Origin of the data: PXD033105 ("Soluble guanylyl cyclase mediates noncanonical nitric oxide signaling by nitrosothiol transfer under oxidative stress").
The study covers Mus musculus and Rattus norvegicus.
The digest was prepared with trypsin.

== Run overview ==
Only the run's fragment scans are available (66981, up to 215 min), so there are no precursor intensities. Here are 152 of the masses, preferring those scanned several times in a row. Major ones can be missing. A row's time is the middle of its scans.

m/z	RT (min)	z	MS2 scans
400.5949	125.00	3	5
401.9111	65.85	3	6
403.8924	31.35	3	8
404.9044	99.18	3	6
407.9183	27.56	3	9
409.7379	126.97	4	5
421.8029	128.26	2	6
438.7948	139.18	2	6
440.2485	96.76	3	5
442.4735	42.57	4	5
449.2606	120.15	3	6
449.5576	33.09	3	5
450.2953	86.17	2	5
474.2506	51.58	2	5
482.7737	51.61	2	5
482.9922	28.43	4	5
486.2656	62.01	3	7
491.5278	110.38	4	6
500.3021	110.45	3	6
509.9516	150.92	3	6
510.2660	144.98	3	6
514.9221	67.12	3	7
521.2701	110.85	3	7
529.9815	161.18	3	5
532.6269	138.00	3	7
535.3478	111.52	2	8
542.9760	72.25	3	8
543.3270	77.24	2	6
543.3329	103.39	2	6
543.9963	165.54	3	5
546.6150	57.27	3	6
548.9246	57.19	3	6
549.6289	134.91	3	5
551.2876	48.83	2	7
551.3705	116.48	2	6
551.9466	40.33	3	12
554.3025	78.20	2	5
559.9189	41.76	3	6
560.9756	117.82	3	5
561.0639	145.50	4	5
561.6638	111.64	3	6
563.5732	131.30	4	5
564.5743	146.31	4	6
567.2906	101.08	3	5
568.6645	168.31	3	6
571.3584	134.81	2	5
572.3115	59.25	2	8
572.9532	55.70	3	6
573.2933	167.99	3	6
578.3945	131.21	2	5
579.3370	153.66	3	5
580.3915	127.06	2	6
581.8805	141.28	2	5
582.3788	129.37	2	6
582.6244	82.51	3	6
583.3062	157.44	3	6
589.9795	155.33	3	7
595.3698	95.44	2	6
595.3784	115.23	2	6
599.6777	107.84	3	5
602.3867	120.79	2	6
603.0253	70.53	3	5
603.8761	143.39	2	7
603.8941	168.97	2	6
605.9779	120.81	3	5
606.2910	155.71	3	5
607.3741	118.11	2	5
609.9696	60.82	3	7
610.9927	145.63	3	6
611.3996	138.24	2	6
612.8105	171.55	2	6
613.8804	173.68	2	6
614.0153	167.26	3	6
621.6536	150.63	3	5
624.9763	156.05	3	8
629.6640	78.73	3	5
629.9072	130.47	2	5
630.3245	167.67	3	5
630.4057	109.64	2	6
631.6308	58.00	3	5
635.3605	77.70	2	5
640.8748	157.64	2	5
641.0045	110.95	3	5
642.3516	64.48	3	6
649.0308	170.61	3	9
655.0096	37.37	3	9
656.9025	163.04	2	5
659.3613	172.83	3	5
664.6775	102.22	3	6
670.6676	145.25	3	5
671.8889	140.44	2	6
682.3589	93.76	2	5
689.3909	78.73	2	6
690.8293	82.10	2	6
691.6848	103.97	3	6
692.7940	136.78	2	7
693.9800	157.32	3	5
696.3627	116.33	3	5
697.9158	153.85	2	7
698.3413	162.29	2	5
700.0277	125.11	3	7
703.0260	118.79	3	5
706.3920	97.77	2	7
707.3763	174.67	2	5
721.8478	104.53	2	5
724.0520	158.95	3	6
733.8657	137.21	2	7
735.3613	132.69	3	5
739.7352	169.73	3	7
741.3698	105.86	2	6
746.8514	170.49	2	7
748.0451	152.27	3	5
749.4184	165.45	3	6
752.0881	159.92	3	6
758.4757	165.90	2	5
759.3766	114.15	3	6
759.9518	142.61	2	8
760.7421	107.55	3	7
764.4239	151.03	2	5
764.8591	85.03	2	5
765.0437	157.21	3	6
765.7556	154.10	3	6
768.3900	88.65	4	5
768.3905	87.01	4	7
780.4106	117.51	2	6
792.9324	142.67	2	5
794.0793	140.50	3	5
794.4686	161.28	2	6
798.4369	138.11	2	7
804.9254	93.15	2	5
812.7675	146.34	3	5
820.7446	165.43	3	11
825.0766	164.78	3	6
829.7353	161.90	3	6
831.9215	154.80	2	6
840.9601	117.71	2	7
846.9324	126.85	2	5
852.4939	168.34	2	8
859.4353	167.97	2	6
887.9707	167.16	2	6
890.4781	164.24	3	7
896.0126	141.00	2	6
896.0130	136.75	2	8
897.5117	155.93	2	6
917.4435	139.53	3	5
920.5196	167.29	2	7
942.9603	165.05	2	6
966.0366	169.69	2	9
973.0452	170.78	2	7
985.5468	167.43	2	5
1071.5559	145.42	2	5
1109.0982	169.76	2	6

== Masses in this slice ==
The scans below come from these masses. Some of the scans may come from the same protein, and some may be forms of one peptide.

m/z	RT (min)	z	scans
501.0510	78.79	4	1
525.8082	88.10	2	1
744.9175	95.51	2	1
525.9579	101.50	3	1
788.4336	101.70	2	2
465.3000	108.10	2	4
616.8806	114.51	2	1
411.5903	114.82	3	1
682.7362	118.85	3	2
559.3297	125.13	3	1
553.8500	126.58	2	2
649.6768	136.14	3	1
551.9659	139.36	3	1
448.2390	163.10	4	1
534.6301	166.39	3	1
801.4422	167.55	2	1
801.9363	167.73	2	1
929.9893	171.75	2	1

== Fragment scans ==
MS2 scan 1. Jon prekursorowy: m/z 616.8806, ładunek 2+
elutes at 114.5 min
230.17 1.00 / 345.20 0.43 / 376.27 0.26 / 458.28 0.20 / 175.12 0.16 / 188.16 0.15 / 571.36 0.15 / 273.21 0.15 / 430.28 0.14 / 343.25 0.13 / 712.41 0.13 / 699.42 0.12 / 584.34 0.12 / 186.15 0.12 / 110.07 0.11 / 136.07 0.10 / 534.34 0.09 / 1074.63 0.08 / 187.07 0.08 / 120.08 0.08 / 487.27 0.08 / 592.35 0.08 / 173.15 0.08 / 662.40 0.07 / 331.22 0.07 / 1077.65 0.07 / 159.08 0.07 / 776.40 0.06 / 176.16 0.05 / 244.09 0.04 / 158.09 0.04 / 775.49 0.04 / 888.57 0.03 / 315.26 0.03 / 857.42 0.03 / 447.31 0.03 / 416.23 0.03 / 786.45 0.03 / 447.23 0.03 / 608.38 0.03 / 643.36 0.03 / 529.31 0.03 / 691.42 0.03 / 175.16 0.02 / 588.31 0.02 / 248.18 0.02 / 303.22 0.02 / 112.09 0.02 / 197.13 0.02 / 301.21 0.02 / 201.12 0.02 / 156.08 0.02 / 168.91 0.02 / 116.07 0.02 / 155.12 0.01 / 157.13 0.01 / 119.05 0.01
First choice: (tmt)-DLLQSAK(tmt), high
From: Amino acid transporter heavy chain SLC3A2 (Slc3a2, Q794F9, Rattus norvegicus)
Identified fragments:
  230.17 intact tag
  345.20 b_1
  376.27 y_1
  430.28 a_2
  447.31 y_2
  458.28 b_2
  534.34 y_3
  571.36 b_3
  662.40 y_4
  699.42 b_4
  775.49 y_5
  786.45 b_5
  888.57 y_6

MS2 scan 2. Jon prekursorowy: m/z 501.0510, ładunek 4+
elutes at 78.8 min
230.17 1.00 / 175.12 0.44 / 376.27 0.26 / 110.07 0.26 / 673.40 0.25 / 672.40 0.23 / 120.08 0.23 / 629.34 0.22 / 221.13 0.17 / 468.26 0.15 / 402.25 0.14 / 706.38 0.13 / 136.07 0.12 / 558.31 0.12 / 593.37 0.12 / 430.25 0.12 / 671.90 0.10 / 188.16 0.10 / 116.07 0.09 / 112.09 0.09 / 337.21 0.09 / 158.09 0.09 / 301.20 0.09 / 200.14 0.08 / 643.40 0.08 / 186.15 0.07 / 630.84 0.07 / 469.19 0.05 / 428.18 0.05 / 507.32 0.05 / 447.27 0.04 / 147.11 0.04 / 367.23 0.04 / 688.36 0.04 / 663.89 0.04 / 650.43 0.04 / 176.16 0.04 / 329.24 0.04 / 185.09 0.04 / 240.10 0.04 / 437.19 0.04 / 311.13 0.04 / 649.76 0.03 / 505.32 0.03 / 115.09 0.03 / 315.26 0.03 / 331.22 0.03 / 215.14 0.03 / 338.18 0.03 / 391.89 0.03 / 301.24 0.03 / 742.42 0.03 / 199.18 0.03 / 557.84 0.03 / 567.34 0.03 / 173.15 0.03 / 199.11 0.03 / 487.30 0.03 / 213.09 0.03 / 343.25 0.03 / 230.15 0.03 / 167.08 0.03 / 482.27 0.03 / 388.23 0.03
First choice: no confident match

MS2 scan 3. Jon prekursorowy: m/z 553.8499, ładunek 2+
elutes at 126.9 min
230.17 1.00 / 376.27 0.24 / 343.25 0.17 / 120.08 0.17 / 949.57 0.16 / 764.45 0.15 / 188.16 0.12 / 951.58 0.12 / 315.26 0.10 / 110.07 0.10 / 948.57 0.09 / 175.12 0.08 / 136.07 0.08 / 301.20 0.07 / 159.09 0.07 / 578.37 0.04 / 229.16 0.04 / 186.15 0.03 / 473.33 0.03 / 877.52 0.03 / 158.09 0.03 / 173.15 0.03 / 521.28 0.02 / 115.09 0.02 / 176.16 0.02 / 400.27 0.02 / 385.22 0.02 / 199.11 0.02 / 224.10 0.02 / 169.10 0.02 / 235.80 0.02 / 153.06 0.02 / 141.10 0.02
First choice: no confident match

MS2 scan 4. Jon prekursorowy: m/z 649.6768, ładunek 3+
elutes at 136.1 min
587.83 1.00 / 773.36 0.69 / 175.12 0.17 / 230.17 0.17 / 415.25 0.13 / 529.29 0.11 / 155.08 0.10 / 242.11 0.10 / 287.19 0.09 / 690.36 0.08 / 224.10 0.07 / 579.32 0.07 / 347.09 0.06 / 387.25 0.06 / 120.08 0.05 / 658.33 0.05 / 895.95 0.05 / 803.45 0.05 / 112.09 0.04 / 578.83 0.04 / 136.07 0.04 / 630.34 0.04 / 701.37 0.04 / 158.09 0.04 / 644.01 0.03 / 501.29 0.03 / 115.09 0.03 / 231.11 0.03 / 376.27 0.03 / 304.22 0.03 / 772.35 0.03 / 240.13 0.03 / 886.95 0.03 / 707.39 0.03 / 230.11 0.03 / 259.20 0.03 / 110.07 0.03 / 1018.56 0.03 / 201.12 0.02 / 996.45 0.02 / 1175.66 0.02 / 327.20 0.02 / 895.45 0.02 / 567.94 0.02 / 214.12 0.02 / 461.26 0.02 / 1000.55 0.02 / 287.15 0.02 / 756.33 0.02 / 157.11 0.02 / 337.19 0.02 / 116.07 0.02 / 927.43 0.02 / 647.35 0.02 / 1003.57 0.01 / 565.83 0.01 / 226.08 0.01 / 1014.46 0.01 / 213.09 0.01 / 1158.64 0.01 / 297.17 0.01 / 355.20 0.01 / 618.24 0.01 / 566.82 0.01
First choice: (tmt)-GQNEDPGSLLTQFRR, high
From: Amino acid transporter heavy chain SLC3A2 (Slc3a2, Q794F9, Rattus norvegicus)
Identified fragments:
  112.09 immonium R-NH3
  120.08 immonium F
  155.08 internal PG
  157.11 y_1-H2O
  158.09 y_1-NH3
  175.12 y_1
  201.12 internal SL
  213.09 internal DP
  224.10 internal PGS-H2O
  230.11 internal TQ
  230.17 intact tag
  242.11 internal PGS
  259.20 a_1
  287.19 b_1
  355.20 internal PGSL
  387.25 a_2
  415.25 b_2
  461.26 y_3-NH3
  501.29 a_3
  529.29 b_3
  578.83 y_10-H2O++
  579.32 y_10-NH3++
  587.83 y_10++
  630.34 a_4
  644.01 precursor-NH3+++
  658.33 b_4
  690.36 y_5-NH3
  707.39 y_5
  756.33 b_5-NH3
  773.36 b_5
  803.45 y_6-NH3
  886.95 b_14++
  927.43 b_7
  996.45 b_8-H2O
  1003.57 y_8-NH3
  1014.46 b_8

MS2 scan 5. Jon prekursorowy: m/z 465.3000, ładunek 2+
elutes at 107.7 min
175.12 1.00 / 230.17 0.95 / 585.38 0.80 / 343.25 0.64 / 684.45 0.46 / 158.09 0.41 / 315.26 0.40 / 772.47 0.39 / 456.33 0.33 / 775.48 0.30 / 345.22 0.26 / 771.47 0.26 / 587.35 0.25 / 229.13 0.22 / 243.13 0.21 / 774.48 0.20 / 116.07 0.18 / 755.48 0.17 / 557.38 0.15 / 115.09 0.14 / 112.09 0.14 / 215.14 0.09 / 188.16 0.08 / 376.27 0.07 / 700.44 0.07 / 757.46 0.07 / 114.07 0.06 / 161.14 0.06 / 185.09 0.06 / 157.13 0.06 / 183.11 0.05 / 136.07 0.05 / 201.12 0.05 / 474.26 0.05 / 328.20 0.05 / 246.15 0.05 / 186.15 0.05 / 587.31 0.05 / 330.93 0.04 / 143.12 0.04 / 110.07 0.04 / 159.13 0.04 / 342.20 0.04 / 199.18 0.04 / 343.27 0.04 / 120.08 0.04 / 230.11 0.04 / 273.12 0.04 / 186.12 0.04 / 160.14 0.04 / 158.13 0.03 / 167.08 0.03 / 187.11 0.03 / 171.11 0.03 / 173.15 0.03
First choice: not identified

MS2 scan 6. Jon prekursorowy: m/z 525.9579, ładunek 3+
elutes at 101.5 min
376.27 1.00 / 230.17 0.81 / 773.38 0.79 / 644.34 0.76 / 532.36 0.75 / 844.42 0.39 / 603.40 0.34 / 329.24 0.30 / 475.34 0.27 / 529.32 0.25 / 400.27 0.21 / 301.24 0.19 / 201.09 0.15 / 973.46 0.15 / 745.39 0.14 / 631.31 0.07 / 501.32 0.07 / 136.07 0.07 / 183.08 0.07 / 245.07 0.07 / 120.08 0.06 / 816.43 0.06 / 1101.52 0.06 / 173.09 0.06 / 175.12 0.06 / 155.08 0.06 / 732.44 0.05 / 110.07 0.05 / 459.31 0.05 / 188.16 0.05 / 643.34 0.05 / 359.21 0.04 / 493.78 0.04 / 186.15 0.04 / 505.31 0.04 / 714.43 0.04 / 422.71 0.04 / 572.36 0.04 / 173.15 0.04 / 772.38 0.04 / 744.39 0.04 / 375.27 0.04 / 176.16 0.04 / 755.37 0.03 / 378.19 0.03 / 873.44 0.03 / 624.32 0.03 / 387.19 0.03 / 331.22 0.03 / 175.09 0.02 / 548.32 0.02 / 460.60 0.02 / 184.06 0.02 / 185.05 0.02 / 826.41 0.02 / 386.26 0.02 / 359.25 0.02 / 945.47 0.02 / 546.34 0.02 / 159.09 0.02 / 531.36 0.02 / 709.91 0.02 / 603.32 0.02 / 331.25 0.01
First choice: (tmt)-VAEDEAEAGVK(tmt), high
From: Amino acid transporter heavy chain SLC3A2 (Slc3a2, Q794F9, Rattus norvegicus)
Identified fragments:
  173.09 internal AE-CO
  183.08 internal AE-H2O
  201.09 internal AE
  230.17 intact tag
  245.07 internal ED
  301.24 a_1
  329.24 b_1
  359.25 y_1-NH3
  376.27 y_1
  400.27 b_2
  475.34 y_2
  501.32 a_3
  529.32 b_3
  532.36 y_3
  603.40 y_4
  624.32 y_10++
  644.34 b_4
  714.43 y_5-H2O
  732.44 y_5
  745.39 a_5
  755.37 b_5-H2O
  773.38 b_5
  816.43 a_6
  826.41 b_6-H2O
  844.42 b_6
  945.47 a_7
  973.46 b_7
  1101.52 b_9

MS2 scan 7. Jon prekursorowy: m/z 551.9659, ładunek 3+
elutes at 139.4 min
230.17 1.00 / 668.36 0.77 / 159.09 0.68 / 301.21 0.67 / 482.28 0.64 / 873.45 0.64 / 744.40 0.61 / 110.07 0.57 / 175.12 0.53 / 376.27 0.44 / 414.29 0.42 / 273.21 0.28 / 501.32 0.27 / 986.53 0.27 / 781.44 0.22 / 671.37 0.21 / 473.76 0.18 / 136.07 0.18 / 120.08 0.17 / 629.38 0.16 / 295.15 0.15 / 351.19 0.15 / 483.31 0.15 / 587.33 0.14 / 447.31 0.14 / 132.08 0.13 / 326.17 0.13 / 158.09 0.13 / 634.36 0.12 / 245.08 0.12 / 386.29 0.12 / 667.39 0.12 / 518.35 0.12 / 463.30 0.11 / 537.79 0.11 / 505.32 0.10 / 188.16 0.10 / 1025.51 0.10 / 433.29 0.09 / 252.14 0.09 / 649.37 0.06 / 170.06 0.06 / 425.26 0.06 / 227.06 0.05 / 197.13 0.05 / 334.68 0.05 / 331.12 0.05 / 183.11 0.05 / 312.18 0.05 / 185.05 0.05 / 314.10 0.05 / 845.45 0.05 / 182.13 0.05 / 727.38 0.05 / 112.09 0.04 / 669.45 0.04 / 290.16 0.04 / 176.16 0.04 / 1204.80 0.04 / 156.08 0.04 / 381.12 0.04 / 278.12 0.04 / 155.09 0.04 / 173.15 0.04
First choice: (tmt)-ALSQDELWGLHR, high
From: Matrix metalloproteinase-23 (Mmp23, O88272, Rattus norvegicus)
Identified fragments:
  110.07 immonium H
  112.09 immonium R-NH3
  158.09 y_1-NH3
  159.09 immonium W
  175.12 y_1
  227.06 internal DE-H2O
  230.17 intact tag
  245.08 internal DE
  273.21 a_1
  295.15 y_2-NH3
  301.21 b_1
  312.18 y_2
  326.17 y_5-NH3++
  331.12 internal SQD
  334.68 y_5++
  386.29 a_2
  414.29 b_2
  425.26 y_3
  482.28 y_4
  483.31 b_3-H2O
  501.32 b_3
  629.38 b_4
  668.36 y_5
  727.38 b_5-NH3
  744.40 b_5
  781.44 y_6
  845.45 a_6
  873.45 b_6
  986.53 b_7
  1025.51 y_8

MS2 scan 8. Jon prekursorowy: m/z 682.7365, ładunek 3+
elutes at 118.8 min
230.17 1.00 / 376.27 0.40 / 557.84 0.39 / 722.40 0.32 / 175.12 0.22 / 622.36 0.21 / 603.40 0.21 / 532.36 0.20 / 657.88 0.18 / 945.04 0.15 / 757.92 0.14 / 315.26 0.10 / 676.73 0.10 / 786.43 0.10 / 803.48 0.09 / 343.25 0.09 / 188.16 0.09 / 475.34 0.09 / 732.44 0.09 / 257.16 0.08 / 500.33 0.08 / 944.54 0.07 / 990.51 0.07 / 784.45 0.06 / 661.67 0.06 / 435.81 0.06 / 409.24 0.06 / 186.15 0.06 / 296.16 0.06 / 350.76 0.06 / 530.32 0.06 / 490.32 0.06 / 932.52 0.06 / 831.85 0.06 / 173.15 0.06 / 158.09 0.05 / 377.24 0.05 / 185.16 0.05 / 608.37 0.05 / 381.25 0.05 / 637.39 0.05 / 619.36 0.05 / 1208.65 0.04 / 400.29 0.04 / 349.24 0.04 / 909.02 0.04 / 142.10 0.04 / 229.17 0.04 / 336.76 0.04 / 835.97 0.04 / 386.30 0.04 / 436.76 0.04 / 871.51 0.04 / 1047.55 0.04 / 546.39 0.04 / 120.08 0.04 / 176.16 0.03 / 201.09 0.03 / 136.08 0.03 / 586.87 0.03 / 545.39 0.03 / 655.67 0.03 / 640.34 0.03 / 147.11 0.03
Compared with scan 6, the neutral mass is about 470.34 Da heavier. The peaks in common include that scan's y_1, y_2, y_3, y_4 and y_5.
First choice: (tmt)-IK(tmt)VAEDEAEAGVK(tmt), high
From: Amino acid transporter heavy chain SLC3A2 (Slc3a2, Q794F9, Rattus norvegicus)
Identified fragments:
  201.09 internal AE
  230.17 intact tag
  315.26 a_1
  343.25 b_1
  350.76 b_2++
  376.27 y_1
  400.29 b_3++
  435.81 b_4++
  475.34 y_2
  500.33 b_5++
  532.36 y_3
  557.84 b_6++
  603.40 y_4
  622.36 b_7++
  657.88 b_8++
  676.73 precursor-H2O+++
  722.40 b_9++
  732.44 y_5
  757.92 b_10++
  786.43 b_11++
  803.48 y_6
  835.97 b_12++
  932.52 y_7
  1047.55 y_8

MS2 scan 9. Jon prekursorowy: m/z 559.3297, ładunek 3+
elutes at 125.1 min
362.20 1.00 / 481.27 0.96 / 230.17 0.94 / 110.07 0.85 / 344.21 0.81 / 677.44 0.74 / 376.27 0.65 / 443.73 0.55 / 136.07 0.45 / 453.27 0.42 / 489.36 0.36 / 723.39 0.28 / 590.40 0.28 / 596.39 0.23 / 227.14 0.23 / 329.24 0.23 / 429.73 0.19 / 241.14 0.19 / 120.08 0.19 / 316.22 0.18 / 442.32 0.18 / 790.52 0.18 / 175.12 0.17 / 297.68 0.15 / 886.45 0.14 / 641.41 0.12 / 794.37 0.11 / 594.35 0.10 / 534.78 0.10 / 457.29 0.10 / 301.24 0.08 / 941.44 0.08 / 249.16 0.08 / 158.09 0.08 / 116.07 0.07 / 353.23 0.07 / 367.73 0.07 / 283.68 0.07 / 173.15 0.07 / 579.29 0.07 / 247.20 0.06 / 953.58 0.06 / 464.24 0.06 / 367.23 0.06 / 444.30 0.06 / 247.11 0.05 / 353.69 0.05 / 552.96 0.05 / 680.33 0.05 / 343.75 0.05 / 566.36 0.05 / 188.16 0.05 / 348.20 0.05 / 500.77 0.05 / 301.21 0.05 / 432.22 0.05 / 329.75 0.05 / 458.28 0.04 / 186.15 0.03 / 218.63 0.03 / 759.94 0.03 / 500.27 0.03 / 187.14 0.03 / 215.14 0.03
First choice: (tmt)-NHLEYLSTLK(tmt), high
From: Amino acid transporter heavy chain SLC3A2 (Slc3a2, Q794F9, Rattus norvegicus)
Identified fragments:
  110.07 immonium H
  136.07 immonium Y
  187.14 internal TL-CO
  215.14 internal TL
  230.17 intact tag
  241.14 b_2++
  297.68 b_3++
  316.22 a_1
  344.21 b_1
  353.69 b_4-NH3++
  362.20 b_4++
  376.27 y_1
  443.73 b_5++
  453.27 a_2
  464.24 b_2-NH3
  481.27 b_2
  489.36 y_2
  500.27 b_6++
  534.78 b_7-H2O++
  566.36 a_3
  590.40 y_3
  594.35 b_3
  677.44 y_4
  723.39 b_4
  790.52 y_5
  886.45 b_5
  953.58 y_6

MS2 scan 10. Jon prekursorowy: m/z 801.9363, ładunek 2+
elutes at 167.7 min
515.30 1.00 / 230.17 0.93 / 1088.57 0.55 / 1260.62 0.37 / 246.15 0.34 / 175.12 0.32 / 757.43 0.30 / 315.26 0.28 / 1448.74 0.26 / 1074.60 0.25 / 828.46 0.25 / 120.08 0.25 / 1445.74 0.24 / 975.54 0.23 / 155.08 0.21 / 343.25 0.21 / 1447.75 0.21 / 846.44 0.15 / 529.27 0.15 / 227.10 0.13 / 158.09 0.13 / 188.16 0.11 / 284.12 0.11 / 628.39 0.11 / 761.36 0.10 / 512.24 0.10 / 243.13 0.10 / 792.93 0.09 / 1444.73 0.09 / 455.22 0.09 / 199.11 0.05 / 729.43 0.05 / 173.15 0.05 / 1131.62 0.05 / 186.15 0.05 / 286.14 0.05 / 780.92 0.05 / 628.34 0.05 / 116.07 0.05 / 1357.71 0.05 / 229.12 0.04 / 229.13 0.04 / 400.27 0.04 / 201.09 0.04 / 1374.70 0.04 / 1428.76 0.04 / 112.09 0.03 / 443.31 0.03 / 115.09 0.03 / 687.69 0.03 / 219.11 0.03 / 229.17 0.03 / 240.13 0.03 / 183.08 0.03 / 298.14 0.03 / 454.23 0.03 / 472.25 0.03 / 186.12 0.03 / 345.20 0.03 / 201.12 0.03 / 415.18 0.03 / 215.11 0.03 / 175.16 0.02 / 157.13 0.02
First choice: (tmt)-IGDLQ(deam)AFVGPEAR, high
From: Amino acid transporter heavy chain SLC3A2 (Slc3a2, Q794F9, Rattus norvegicus)
Identified fragments:
  112.09 immonium R-NH3
  120.08 immonium F
  155.08 internal GP
  158.09 y_1-NH3
  175.12 y_1
  199.11 internal PE-CO
  201.09 internal Q(deam)A
  201.12 internal DL-CO
  219.11 internal AF
  227.10 internal PE
  229.12 internal DL
  229.13 y_2-NH3
  230.17 intact tag
  243.13 internal LQ(deam)
  246.15 y_2
  284.12 internal GPE
  286.14 internal GDL
  298.14 internal PEA
  315.26 a_1
  343.25 b_1
  400.27 b_2
  415.18 internal GDLQ(deam)
  455.22 y_4-NH3
  472.25 y_4
  512.24 y_5-NH3
  515.30 b_3
  529.27 y_5
  628.34 y_6
  628.39 b_4
  729.43 a_5
  757.43 b_5
  792.93 precursor-H2O++
  828.46 b_6
  846.44 y_8
  975.54 b_7
  1074.60 b_8
  1088.57 y_10
  1131.62 b_9
  1260.62 y_12
  1357.71 b_11
  1428.76 b_12

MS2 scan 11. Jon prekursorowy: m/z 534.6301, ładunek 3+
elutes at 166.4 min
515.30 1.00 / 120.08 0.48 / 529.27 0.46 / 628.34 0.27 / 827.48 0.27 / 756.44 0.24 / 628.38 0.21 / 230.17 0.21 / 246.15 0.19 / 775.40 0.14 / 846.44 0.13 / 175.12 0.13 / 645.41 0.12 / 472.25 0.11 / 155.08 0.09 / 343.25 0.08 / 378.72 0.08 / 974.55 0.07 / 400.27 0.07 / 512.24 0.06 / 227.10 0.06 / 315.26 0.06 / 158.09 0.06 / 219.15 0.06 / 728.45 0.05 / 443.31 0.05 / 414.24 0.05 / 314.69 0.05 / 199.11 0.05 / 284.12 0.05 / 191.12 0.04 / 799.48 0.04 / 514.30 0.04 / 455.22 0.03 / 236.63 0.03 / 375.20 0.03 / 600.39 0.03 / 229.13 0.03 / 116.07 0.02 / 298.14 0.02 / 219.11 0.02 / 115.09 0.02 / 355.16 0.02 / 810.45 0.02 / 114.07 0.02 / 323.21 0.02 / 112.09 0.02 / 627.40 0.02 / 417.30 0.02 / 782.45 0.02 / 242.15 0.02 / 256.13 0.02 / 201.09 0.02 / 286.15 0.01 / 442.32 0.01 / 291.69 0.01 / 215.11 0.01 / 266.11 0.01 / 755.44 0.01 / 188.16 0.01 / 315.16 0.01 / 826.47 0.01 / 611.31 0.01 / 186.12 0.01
Against scan 10, the neutral mass is about 0.99 Da lighter. The peaks in common include scan 10's b_3, b_4, y_1, y_2, y_4, y_5, y_6 and y_8. Shifted by that mass: that scan's b_5 to 756.44, b_6 to 827.48, b_7 to 974.55.
First choice: (tmt)-IGDLQAFVGPEAR, high
From: Amino acid transporter heavy chain SLC3A2 (Slc3a2, Q794F9, Rattus norvegicus)
Identified fragments:
  112.09 immonium R-NH3
  120.08 immonium F
  155.08 internal GP
  158.09 y_1-NH3
  175.12 y_1
  191.12 internal AF-CO
  199.11 internal PE-CO
  201.09 internal EA
  219.11 internal AF
  227.10 internal PE
  229.13 y_2-NH3
  230.17 intact tag
  236.63 y_4++
  242.15 internal LQ
  246.15 y_2
  266.11 internal GPE-H2O
  284.12 internal GPE
  298.14 internal PEA
  315.26 a_1
  343.25 b_1
  355.16 internal GPEA
  375.20 y_3
  400.27 b_2
  455.22 y_4-NH3
  472.25 y_4
  512.24 y_5-NH3
  515.30 b_3
  529.27 y_5
  600.39 a_4
  611.31 y_6-NH3
  628.34 y_6
  628.38 b_4
  728.45 a_5
  756.44 b_5
  775.40 y_7
  799.48 a_6
  810.45 b_6-NH3
  827.48 b_6
  846.44 y_8
  974.55 b_7

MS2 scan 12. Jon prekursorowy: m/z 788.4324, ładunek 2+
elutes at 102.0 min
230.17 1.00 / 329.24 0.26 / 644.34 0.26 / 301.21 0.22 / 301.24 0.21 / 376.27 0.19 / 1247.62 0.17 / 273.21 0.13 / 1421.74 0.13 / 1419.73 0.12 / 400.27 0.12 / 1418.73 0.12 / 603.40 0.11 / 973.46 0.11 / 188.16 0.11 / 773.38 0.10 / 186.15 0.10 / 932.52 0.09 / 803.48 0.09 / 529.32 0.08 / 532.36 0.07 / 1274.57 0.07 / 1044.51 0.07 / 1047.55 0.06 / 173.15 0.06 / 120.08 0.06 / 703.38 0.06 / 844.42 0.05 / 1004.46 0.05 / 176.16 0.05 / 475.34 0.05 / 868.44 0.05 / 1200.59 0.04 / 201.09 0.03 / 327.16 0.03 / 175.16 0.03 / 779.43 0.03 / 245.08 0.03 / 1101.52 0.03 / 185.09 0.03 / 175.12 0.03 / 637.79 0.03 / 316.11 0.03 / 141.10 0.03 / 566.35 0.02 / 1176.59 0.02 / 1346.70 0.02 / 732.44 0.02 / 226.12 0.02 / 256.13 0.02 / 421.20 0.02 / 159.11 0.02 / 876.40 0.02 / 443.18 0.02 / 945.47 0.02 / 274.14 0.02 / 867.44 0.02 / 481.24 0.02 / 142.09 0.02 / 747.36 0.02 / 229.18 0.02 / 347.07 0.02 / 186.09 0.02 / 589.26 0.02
The same neutral mass as scan 6, at another charge and at about the same time. Shared peaks include that scan's b_6, b_7, b_9, y_1, y_2, y_3, y_4 and y_5.
First choice: (tmt)-VAEDEAEAGVK(tmt), high
From: Amino acid transporter heavy chain SLC3A2 (Slc3a2, Q794F9, Rattus norvegicus)
Identified fragments:
  201.09 internal AE
  230.17 intact tag
  245.08 internal ED
  301.24 a_1
  316.11 internal AED
  329.24 b_1
  376.27 y_1
  400.27 b_2
  475.34 y_2
  529.32 b_3
  532.36 y_3
  603.40 y_4
  644.34 b_4
  732.44 y_5
  773.38 b_5
  779.43 precursor-H2O++
  803.48 y_6
  844.42 b_6
  932.52 y_7
  945.47 a_7
  973.46 b_7
  1044.51 b_8
  1047.55 y_8
  1101.52 b_9
  1176.59 y_9
  1200.59 b_10
  1247.62 y_10

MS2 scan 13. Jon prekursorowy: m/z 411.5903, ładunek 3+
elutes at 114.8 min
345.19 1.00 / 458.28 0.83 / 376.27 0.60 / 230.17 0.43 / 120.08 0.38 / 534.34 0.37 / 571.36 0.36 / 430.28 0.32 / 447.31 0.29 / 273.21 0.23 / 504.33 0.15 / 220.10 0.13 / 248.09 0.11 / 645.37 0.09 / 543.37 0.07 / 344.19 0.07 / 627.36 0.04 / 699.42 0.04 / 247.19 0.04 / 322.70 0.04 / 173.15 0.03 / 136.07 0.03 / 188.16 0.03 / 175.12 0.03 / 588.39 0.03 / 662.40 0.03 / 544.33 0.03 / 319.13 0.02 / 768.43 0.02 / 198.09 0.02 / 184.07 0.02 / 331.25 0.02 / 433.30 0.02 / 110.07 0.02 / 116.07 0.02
Same neutral mass as scan 1, in a different charge state and at about the same time. Shared peaks include scan 1's b_1, b_2, b_3, b_4, y_1, y_2, y_3 and y_4.
First choice: (tmt)-DLLQSAK(tmt), high
From: Amino acid transporter heavy chain SLC3A2 (Slc3a2, Q794F9, Rattus norvegicus)
Identified fragments:
  230.17 intact tag
  322.70 y_4-H2O++
  345.19 b_1
  376.27 y_1
  430.28 a_2
  447.31 y_2
  458.28 b_2
  534.34 y_3
  543.37 a_3
  571.36 b_3
  645.37 y_4-NH3
  662.40 y_4
  699.42 b_4
  768.43 b_5-H2O

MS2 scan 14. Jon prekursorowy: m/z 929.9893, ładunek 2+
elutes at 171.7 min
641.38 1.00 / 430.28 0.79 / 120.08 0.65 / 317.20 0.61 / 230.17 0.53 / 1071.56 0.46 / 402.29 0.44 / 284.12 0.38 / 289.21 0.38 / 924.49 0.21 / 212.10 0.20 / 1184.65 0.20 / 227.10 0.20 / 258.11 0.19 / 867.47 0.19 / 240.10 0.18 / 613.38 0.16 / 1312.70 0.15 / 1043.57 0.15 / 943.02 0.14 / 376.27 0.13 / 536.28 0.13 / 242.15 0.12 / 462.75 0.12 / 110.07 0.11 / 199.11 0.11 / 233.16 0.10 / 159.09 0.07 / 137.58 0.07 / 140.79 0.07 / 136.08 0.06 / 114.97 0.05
First choice: (tmt)-SLPNPEGFLQEQSAI, high
From: Transmembrane protein 98 (Tmem98, Q6AYS5, Rattus norvegicus)
Identified fragments:
  120.08 immonium F
  199.11 internal PE-CO
  212.10 internal PN
  227.10 internal PE
  230.17 intact tag
  240.10 internal QE-H2O
  242.15 internal LQ
  258.11 internal QE
  284.12 internal PEG
  289.21 a_1
  317.20 b_1
  402.29 a_2
  430.28 b_2
  613.38 a_4
  641.38 b_4
  867.47 b_6
  924.49 b_7
  1043.57 a_8
  1071.56 b_8
  1184.65 b_9
  1312.70 b_10

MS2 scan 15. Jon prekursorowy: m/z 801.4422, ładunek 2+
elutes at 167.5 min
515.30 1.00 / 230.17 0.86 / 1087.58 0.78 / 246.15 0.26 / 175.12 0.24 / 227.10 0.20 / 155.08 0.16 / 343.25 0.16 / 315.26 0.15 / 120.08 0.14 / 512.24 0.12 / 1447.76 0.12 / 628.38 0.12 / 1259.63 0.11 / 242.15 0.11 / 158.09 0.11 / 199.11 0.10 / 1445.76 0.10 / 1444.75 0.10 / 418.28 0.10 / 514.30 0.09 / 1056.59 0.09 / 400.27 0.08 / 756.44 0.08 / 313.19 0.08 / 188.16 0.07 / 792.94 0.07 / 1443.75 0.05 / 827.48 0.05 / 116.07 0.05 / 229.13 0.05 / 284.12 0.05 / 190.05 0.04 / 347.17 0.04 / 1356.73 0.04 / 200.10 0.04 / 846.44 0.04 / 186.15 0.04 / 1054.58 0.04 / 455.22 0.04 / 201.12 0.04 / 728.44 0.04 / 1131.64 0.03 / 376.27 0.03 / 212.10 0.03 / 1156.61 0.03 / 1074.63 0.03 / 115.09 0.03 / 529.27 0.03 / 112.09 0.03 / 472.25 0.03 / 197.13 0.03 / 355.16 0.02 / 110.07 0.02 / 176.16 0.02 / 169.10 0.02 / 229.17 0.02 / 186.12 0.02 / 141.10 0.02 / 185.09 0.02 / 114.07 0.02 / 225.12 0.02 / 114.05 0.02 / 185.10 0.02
The same neutral mass as scan 11, at another charge. Recurring here: that scan's b_4, b_5, b_6, y_1, y_2, y_4, y_5 and y_8.
First choice: (tmt)-IGDLQAFVGPEAR, high
From: Amino acid transporter heavy chain SLC3A2 (Slc3a2, Q794F9, Rattus norvegicus)
Identified fragments:
  112.09 immonium R-NH3
  120.08 immonium F
  155.08 internal GP
  158.09 y_1-NH3
  175.12 y_1
  199.11 internal PE-CO
  200.10 internal QA
  227.10 internal PE
  229.13 y_2-NH3
  230.17 intact tag
  242.15 internal LQ
  246.15 y_2
  284.12 internal GPE
  313.19 internal LQA
  315.26 a_1
  343.25 b_1
  347.17 internal QAF
  355.16 internal GPEA
  400.27 b_2
  455.22 y_4-NH3
  472.25 y_4
  512.24 y_5-NH3
  515.30 b_3
  529.27 y_5
  628.38 b_4
  756.44 b_5
  827.48 b_6
  846.44 y_8
  1056.59 b_8-NH3
  1087.58 y_10
  1259.63 y_12
  1356.73 b_11

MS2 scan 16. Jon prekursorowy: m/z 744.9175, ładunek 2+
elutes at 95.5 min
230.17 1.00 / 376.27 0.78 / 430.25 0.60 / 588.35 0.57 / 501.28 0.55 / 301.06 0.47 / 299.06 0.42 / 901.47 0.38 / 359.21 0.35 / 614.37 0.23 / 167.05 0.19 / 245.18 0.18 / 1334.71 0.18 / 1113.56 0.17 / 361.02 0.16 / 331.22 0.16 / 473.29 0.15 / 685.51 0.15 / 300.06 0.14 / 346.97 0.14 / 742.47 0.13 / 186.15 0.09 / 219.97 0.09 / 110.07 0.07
First choice: (tmt)-EAALASEPDK(tmt), high
From: Transmembrane protein 98 (Tmem98, Q6AYS5, Rattus norvegicus)
Identified fragments:
  230.17 intact tag
  331.22 a_1
  359.21 b_1
  376.27 y_1
  430.25 b_2
  473.29 a_3
  501.28 b_3
  588.35 y_3
  614.37 b_4
  901.47 b_7
  1113.56 b_9

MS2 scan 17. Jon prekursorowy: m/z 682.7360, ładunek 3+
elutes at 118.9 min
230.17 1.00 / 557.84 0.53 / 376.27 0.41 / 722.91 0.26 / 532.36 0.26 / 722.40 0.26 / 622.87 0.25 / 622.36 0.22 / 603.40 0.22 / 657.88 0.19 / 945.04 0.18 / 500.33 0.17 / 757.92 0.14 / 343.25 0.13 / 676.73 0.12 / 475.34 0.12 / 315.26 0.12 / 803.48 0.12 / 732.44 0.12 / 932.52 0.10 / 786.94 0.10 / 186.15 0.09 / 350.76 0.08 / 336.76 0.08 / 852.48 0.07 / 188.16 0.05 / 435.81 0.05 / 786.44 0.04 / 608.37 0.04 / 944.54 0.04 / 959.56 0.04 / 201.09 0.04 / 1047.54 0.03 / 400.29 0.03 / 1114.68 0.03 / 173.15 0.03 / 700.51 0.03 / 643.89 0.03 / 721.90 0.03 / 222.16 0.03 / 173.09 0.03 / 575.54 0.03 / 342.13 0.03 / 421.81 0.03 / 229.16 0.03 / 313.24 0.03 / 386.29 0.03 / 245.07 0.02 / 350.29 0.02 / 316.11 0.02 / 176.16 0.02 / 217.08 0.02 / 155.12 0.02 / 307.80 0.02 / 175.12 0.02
The same precursor as scan 8 and at about the same time. The peaks in common include scan 8's y_1, y_2, y_3, y_4, y_5, y_6, y_7 and y_8.
First choice: (tmt)-IK(tmt)VAEDEAEAGVK(tmt), high
From: Amino acid transporter heavy chain SLC3A2 (Slc3a2, Q794F9, Rattus norvegicus)
Identified fragments:
  173.09 internal AE-CO
  201.09 internal AE
  217.08 internal ED-CO
  230.17 intact tag
  245.07 internal ED
  315.26 a_1
  316.11 internal AED
  343.25 b_1
  350.76 b_2++
  376.27 y_1
  400.29 b_3++
  435.81 b_4++
  475.34 y_2
  500.33 b_5++
  532.36 y_3
  557.84 b_6++
  603.40 y_4
  622.36 b_7++
  622.87 b_7++ 13C
  657.88 b_8++
  676.73 precursor-H2O+++
  700.51 b_2
  722.40 b_9++
  722.91 b_9++ 13C
  732.44 y_5
  757.92 b_10++
  786.44 b_11++
  803.48 y_6
  852.48 y_12++
  932.52 y_7
  1047.54 y_8
  1114.68 b_6

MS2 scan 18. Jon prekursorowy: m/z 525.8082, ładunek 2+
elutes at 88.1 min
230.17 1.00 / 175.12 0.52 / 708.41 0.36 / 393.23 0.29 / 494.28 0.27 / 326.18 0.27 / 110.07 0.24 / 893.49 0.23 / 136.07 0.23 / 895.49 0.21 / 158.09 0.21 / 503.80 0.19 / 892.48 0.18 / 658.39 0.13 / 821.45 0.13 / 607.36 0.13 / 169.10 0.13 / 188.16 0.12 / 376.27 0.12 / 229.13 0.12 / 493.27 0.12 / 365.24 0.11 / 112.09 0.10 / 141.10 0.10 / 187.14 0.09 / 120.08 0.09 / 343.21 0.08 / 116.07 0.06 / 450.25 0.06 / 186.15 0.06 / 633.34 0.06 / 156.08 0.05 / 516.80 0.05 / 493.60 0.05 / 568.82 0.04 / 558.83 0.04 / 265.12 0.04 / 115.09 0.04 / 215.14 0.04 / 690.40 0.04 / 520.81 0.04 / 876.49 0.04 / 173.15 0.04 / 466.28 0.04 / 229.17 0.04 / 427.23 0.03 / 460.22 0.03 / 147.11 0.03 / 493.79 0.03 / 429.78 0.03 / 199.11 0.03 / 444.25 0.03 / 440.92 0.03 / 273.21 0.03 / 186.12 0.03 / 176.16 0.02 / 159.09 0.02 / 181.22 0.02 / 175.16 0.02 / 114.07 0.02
First choice: (tmt)-YTLTPAR, high
From: Matrix metalloproteinase-23 (Mmp23, O88272, Rattus norvegicus)
Identified fragments:
  112.09 immonium R-NH3
  136.07 immonium Y
  141.10 internal PA-CO
  158.09 y_1-NH3
  169.10 internal PA
  175.12 y_1
  187.14 internal TL-CO
  199.11 internal TP
  215.14 internal TL
  229.13 y_2-NH3
  230.17 intact tag
  326.18 y_3-NH3
  343.21 y_3
  365.24 a_1
  393.23 b_1
  427.23 y_4-NH3
  444.25 y_4
  466.28 a_2
  494.28 b_2
  516.80 precursor-H2O++
  607.36 b_3
  658.39 y_6
  690.40 b_4-H2O
  708.41 b_4
  876.49 b_6

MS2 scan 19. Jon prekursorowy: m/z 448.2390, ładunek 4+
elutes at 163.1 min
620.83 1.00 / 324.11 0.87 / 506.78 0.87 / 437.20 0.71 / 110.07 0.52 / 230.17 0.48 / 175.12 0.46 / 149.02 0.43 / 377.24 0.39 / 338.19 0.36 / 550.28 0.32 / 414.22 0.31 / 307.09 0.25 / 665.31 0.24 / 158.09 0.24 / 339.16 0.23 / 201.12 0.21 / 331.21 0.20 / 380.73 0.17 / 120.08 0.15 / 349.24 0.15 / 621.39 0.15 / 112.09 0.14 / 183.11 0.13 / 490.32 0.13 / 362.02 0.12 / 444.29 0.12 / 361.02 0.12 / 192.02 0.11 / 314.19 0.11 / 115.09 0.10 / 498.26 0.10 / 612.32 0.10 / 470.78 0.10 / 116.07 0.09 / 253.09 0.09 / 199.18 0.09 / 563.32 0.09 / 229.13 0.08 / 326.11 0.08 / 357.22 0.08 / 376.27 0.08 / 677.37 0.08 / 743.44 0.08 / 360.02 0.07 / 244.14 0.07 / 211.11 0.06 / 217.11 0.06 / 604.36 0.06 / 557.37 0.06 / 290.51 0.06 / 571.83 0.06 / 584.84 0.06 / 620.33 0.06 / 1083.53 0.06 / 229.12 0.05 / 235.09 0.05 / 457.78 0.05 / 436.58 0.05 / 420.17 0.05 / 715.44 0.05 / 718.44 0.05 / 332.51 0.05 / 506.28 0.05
First choice: (tmt)-FLNRHDLDLIC(mmts)R, high
From: Serine/threonine-protein phosphatase PP1-beta catalytic subunit (Ppp1cb, P62142, Rattus norvegicus)
Identified fragments:
  110.07 immonium H
  112.09 immonium R-NH3
  120.08 immonium F
  158.09 y_1-NH3
  175.12 y_1
  201.12 internal DL-CO
  229.12 internal DL
  230.17 intact tag
  253.09 internal HD
  307.09 y_2-NH3
  324.11 y_2
  338.19 b_6+++
  349.24 a_1
  377.24 b_1
  380.73 b_4++
  414.22 b_8+++
  420.17 y_3-NH3
  437.20 y_3
  490.32 b_2
  498.26 b_6-NH3++
  506.78 b_6++
  550.28 y_4
  563.32 b_7++
  604.36 b_3
  612.32 b_8-NH3++
  620.83 b_8++
  665.31 y_5
  677.37 b_9++
  743.44 b_4-NH3

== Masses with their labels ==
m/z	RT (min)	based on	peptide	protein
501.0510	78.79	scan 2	unknown	-
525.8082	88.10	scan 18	(tmt)-YTLTPAR	Mmp23
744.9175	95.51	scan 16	(tmt)-EAALASEPDK(tmt)	Tmem98
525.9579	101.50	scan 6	(tmt)-VAEDEAEAGVK(tmt)	Slc3a2
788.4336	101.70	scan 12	(tmt)-VAEDEAEAGVK(tmt)	Slc3a2
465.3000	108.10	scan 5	unknown	-
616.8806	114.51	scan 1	(tmt)-DLLQSAK(tmt)	Slc3a2
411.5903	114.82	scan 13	(tmt)-DLLQSAK(tmt)	Slc3a2
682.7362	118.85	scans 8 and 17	(tmt)-IK(tmt)VAEDEAEAGVK(tmt)	Slc3a2
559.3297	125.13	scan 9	(tmt)-NHLEYLSTLK(tmt)	Slc3a2
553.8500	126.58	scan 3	unknown	-
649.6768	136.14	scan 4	(tmt)-GQNEDPGSLLTQFRR	Slc3a2
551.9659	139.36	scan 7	(tmt)-ALSQDELWGLHR	Mmp23
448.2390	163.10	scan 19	(tmt)-FLNRHDLDLIC(mmts)R	Ppp1cb
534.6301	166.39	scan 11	(tmt)-IGDLQAFVGPEAR	Slc3a2
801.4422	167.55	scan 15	(tmt)-IGDLQAFVGPEAR	Slc3a2
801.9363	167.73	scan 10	(tmt)-IGDLQ(deam)AFVGPEAR	Slc3a2
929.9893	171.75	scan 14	(tmt)-SLPNPEGFLQEQSAI	Tmem98

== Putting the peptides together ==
- Scans 1, 4, 6, 8, 9, 10, 11, 12, 13, 15 and 17: 6 peptides of Amino acid transporter heavy chain SLC3A2 (Slc3a2, Q794F9, Rattus norvegicus). These scans cover residues 41-53, 120-132, 139-148, 185-191 and 405-419 of its 527 residues.
- Scans 7 and 18: 2 peptides of Matrix metalloproteinase-23 (Mmp23, O88272, Rattus norvegicus). These scans cover residues 80-86 and 241-252 of its 391 residues.
- Scans 14 and 16: 2 peptides of Transmembrane protein 98 (Tmem98, Q6AYS5, Rattus norvegicus). These scans cover residues 202-226 of its 226 residues.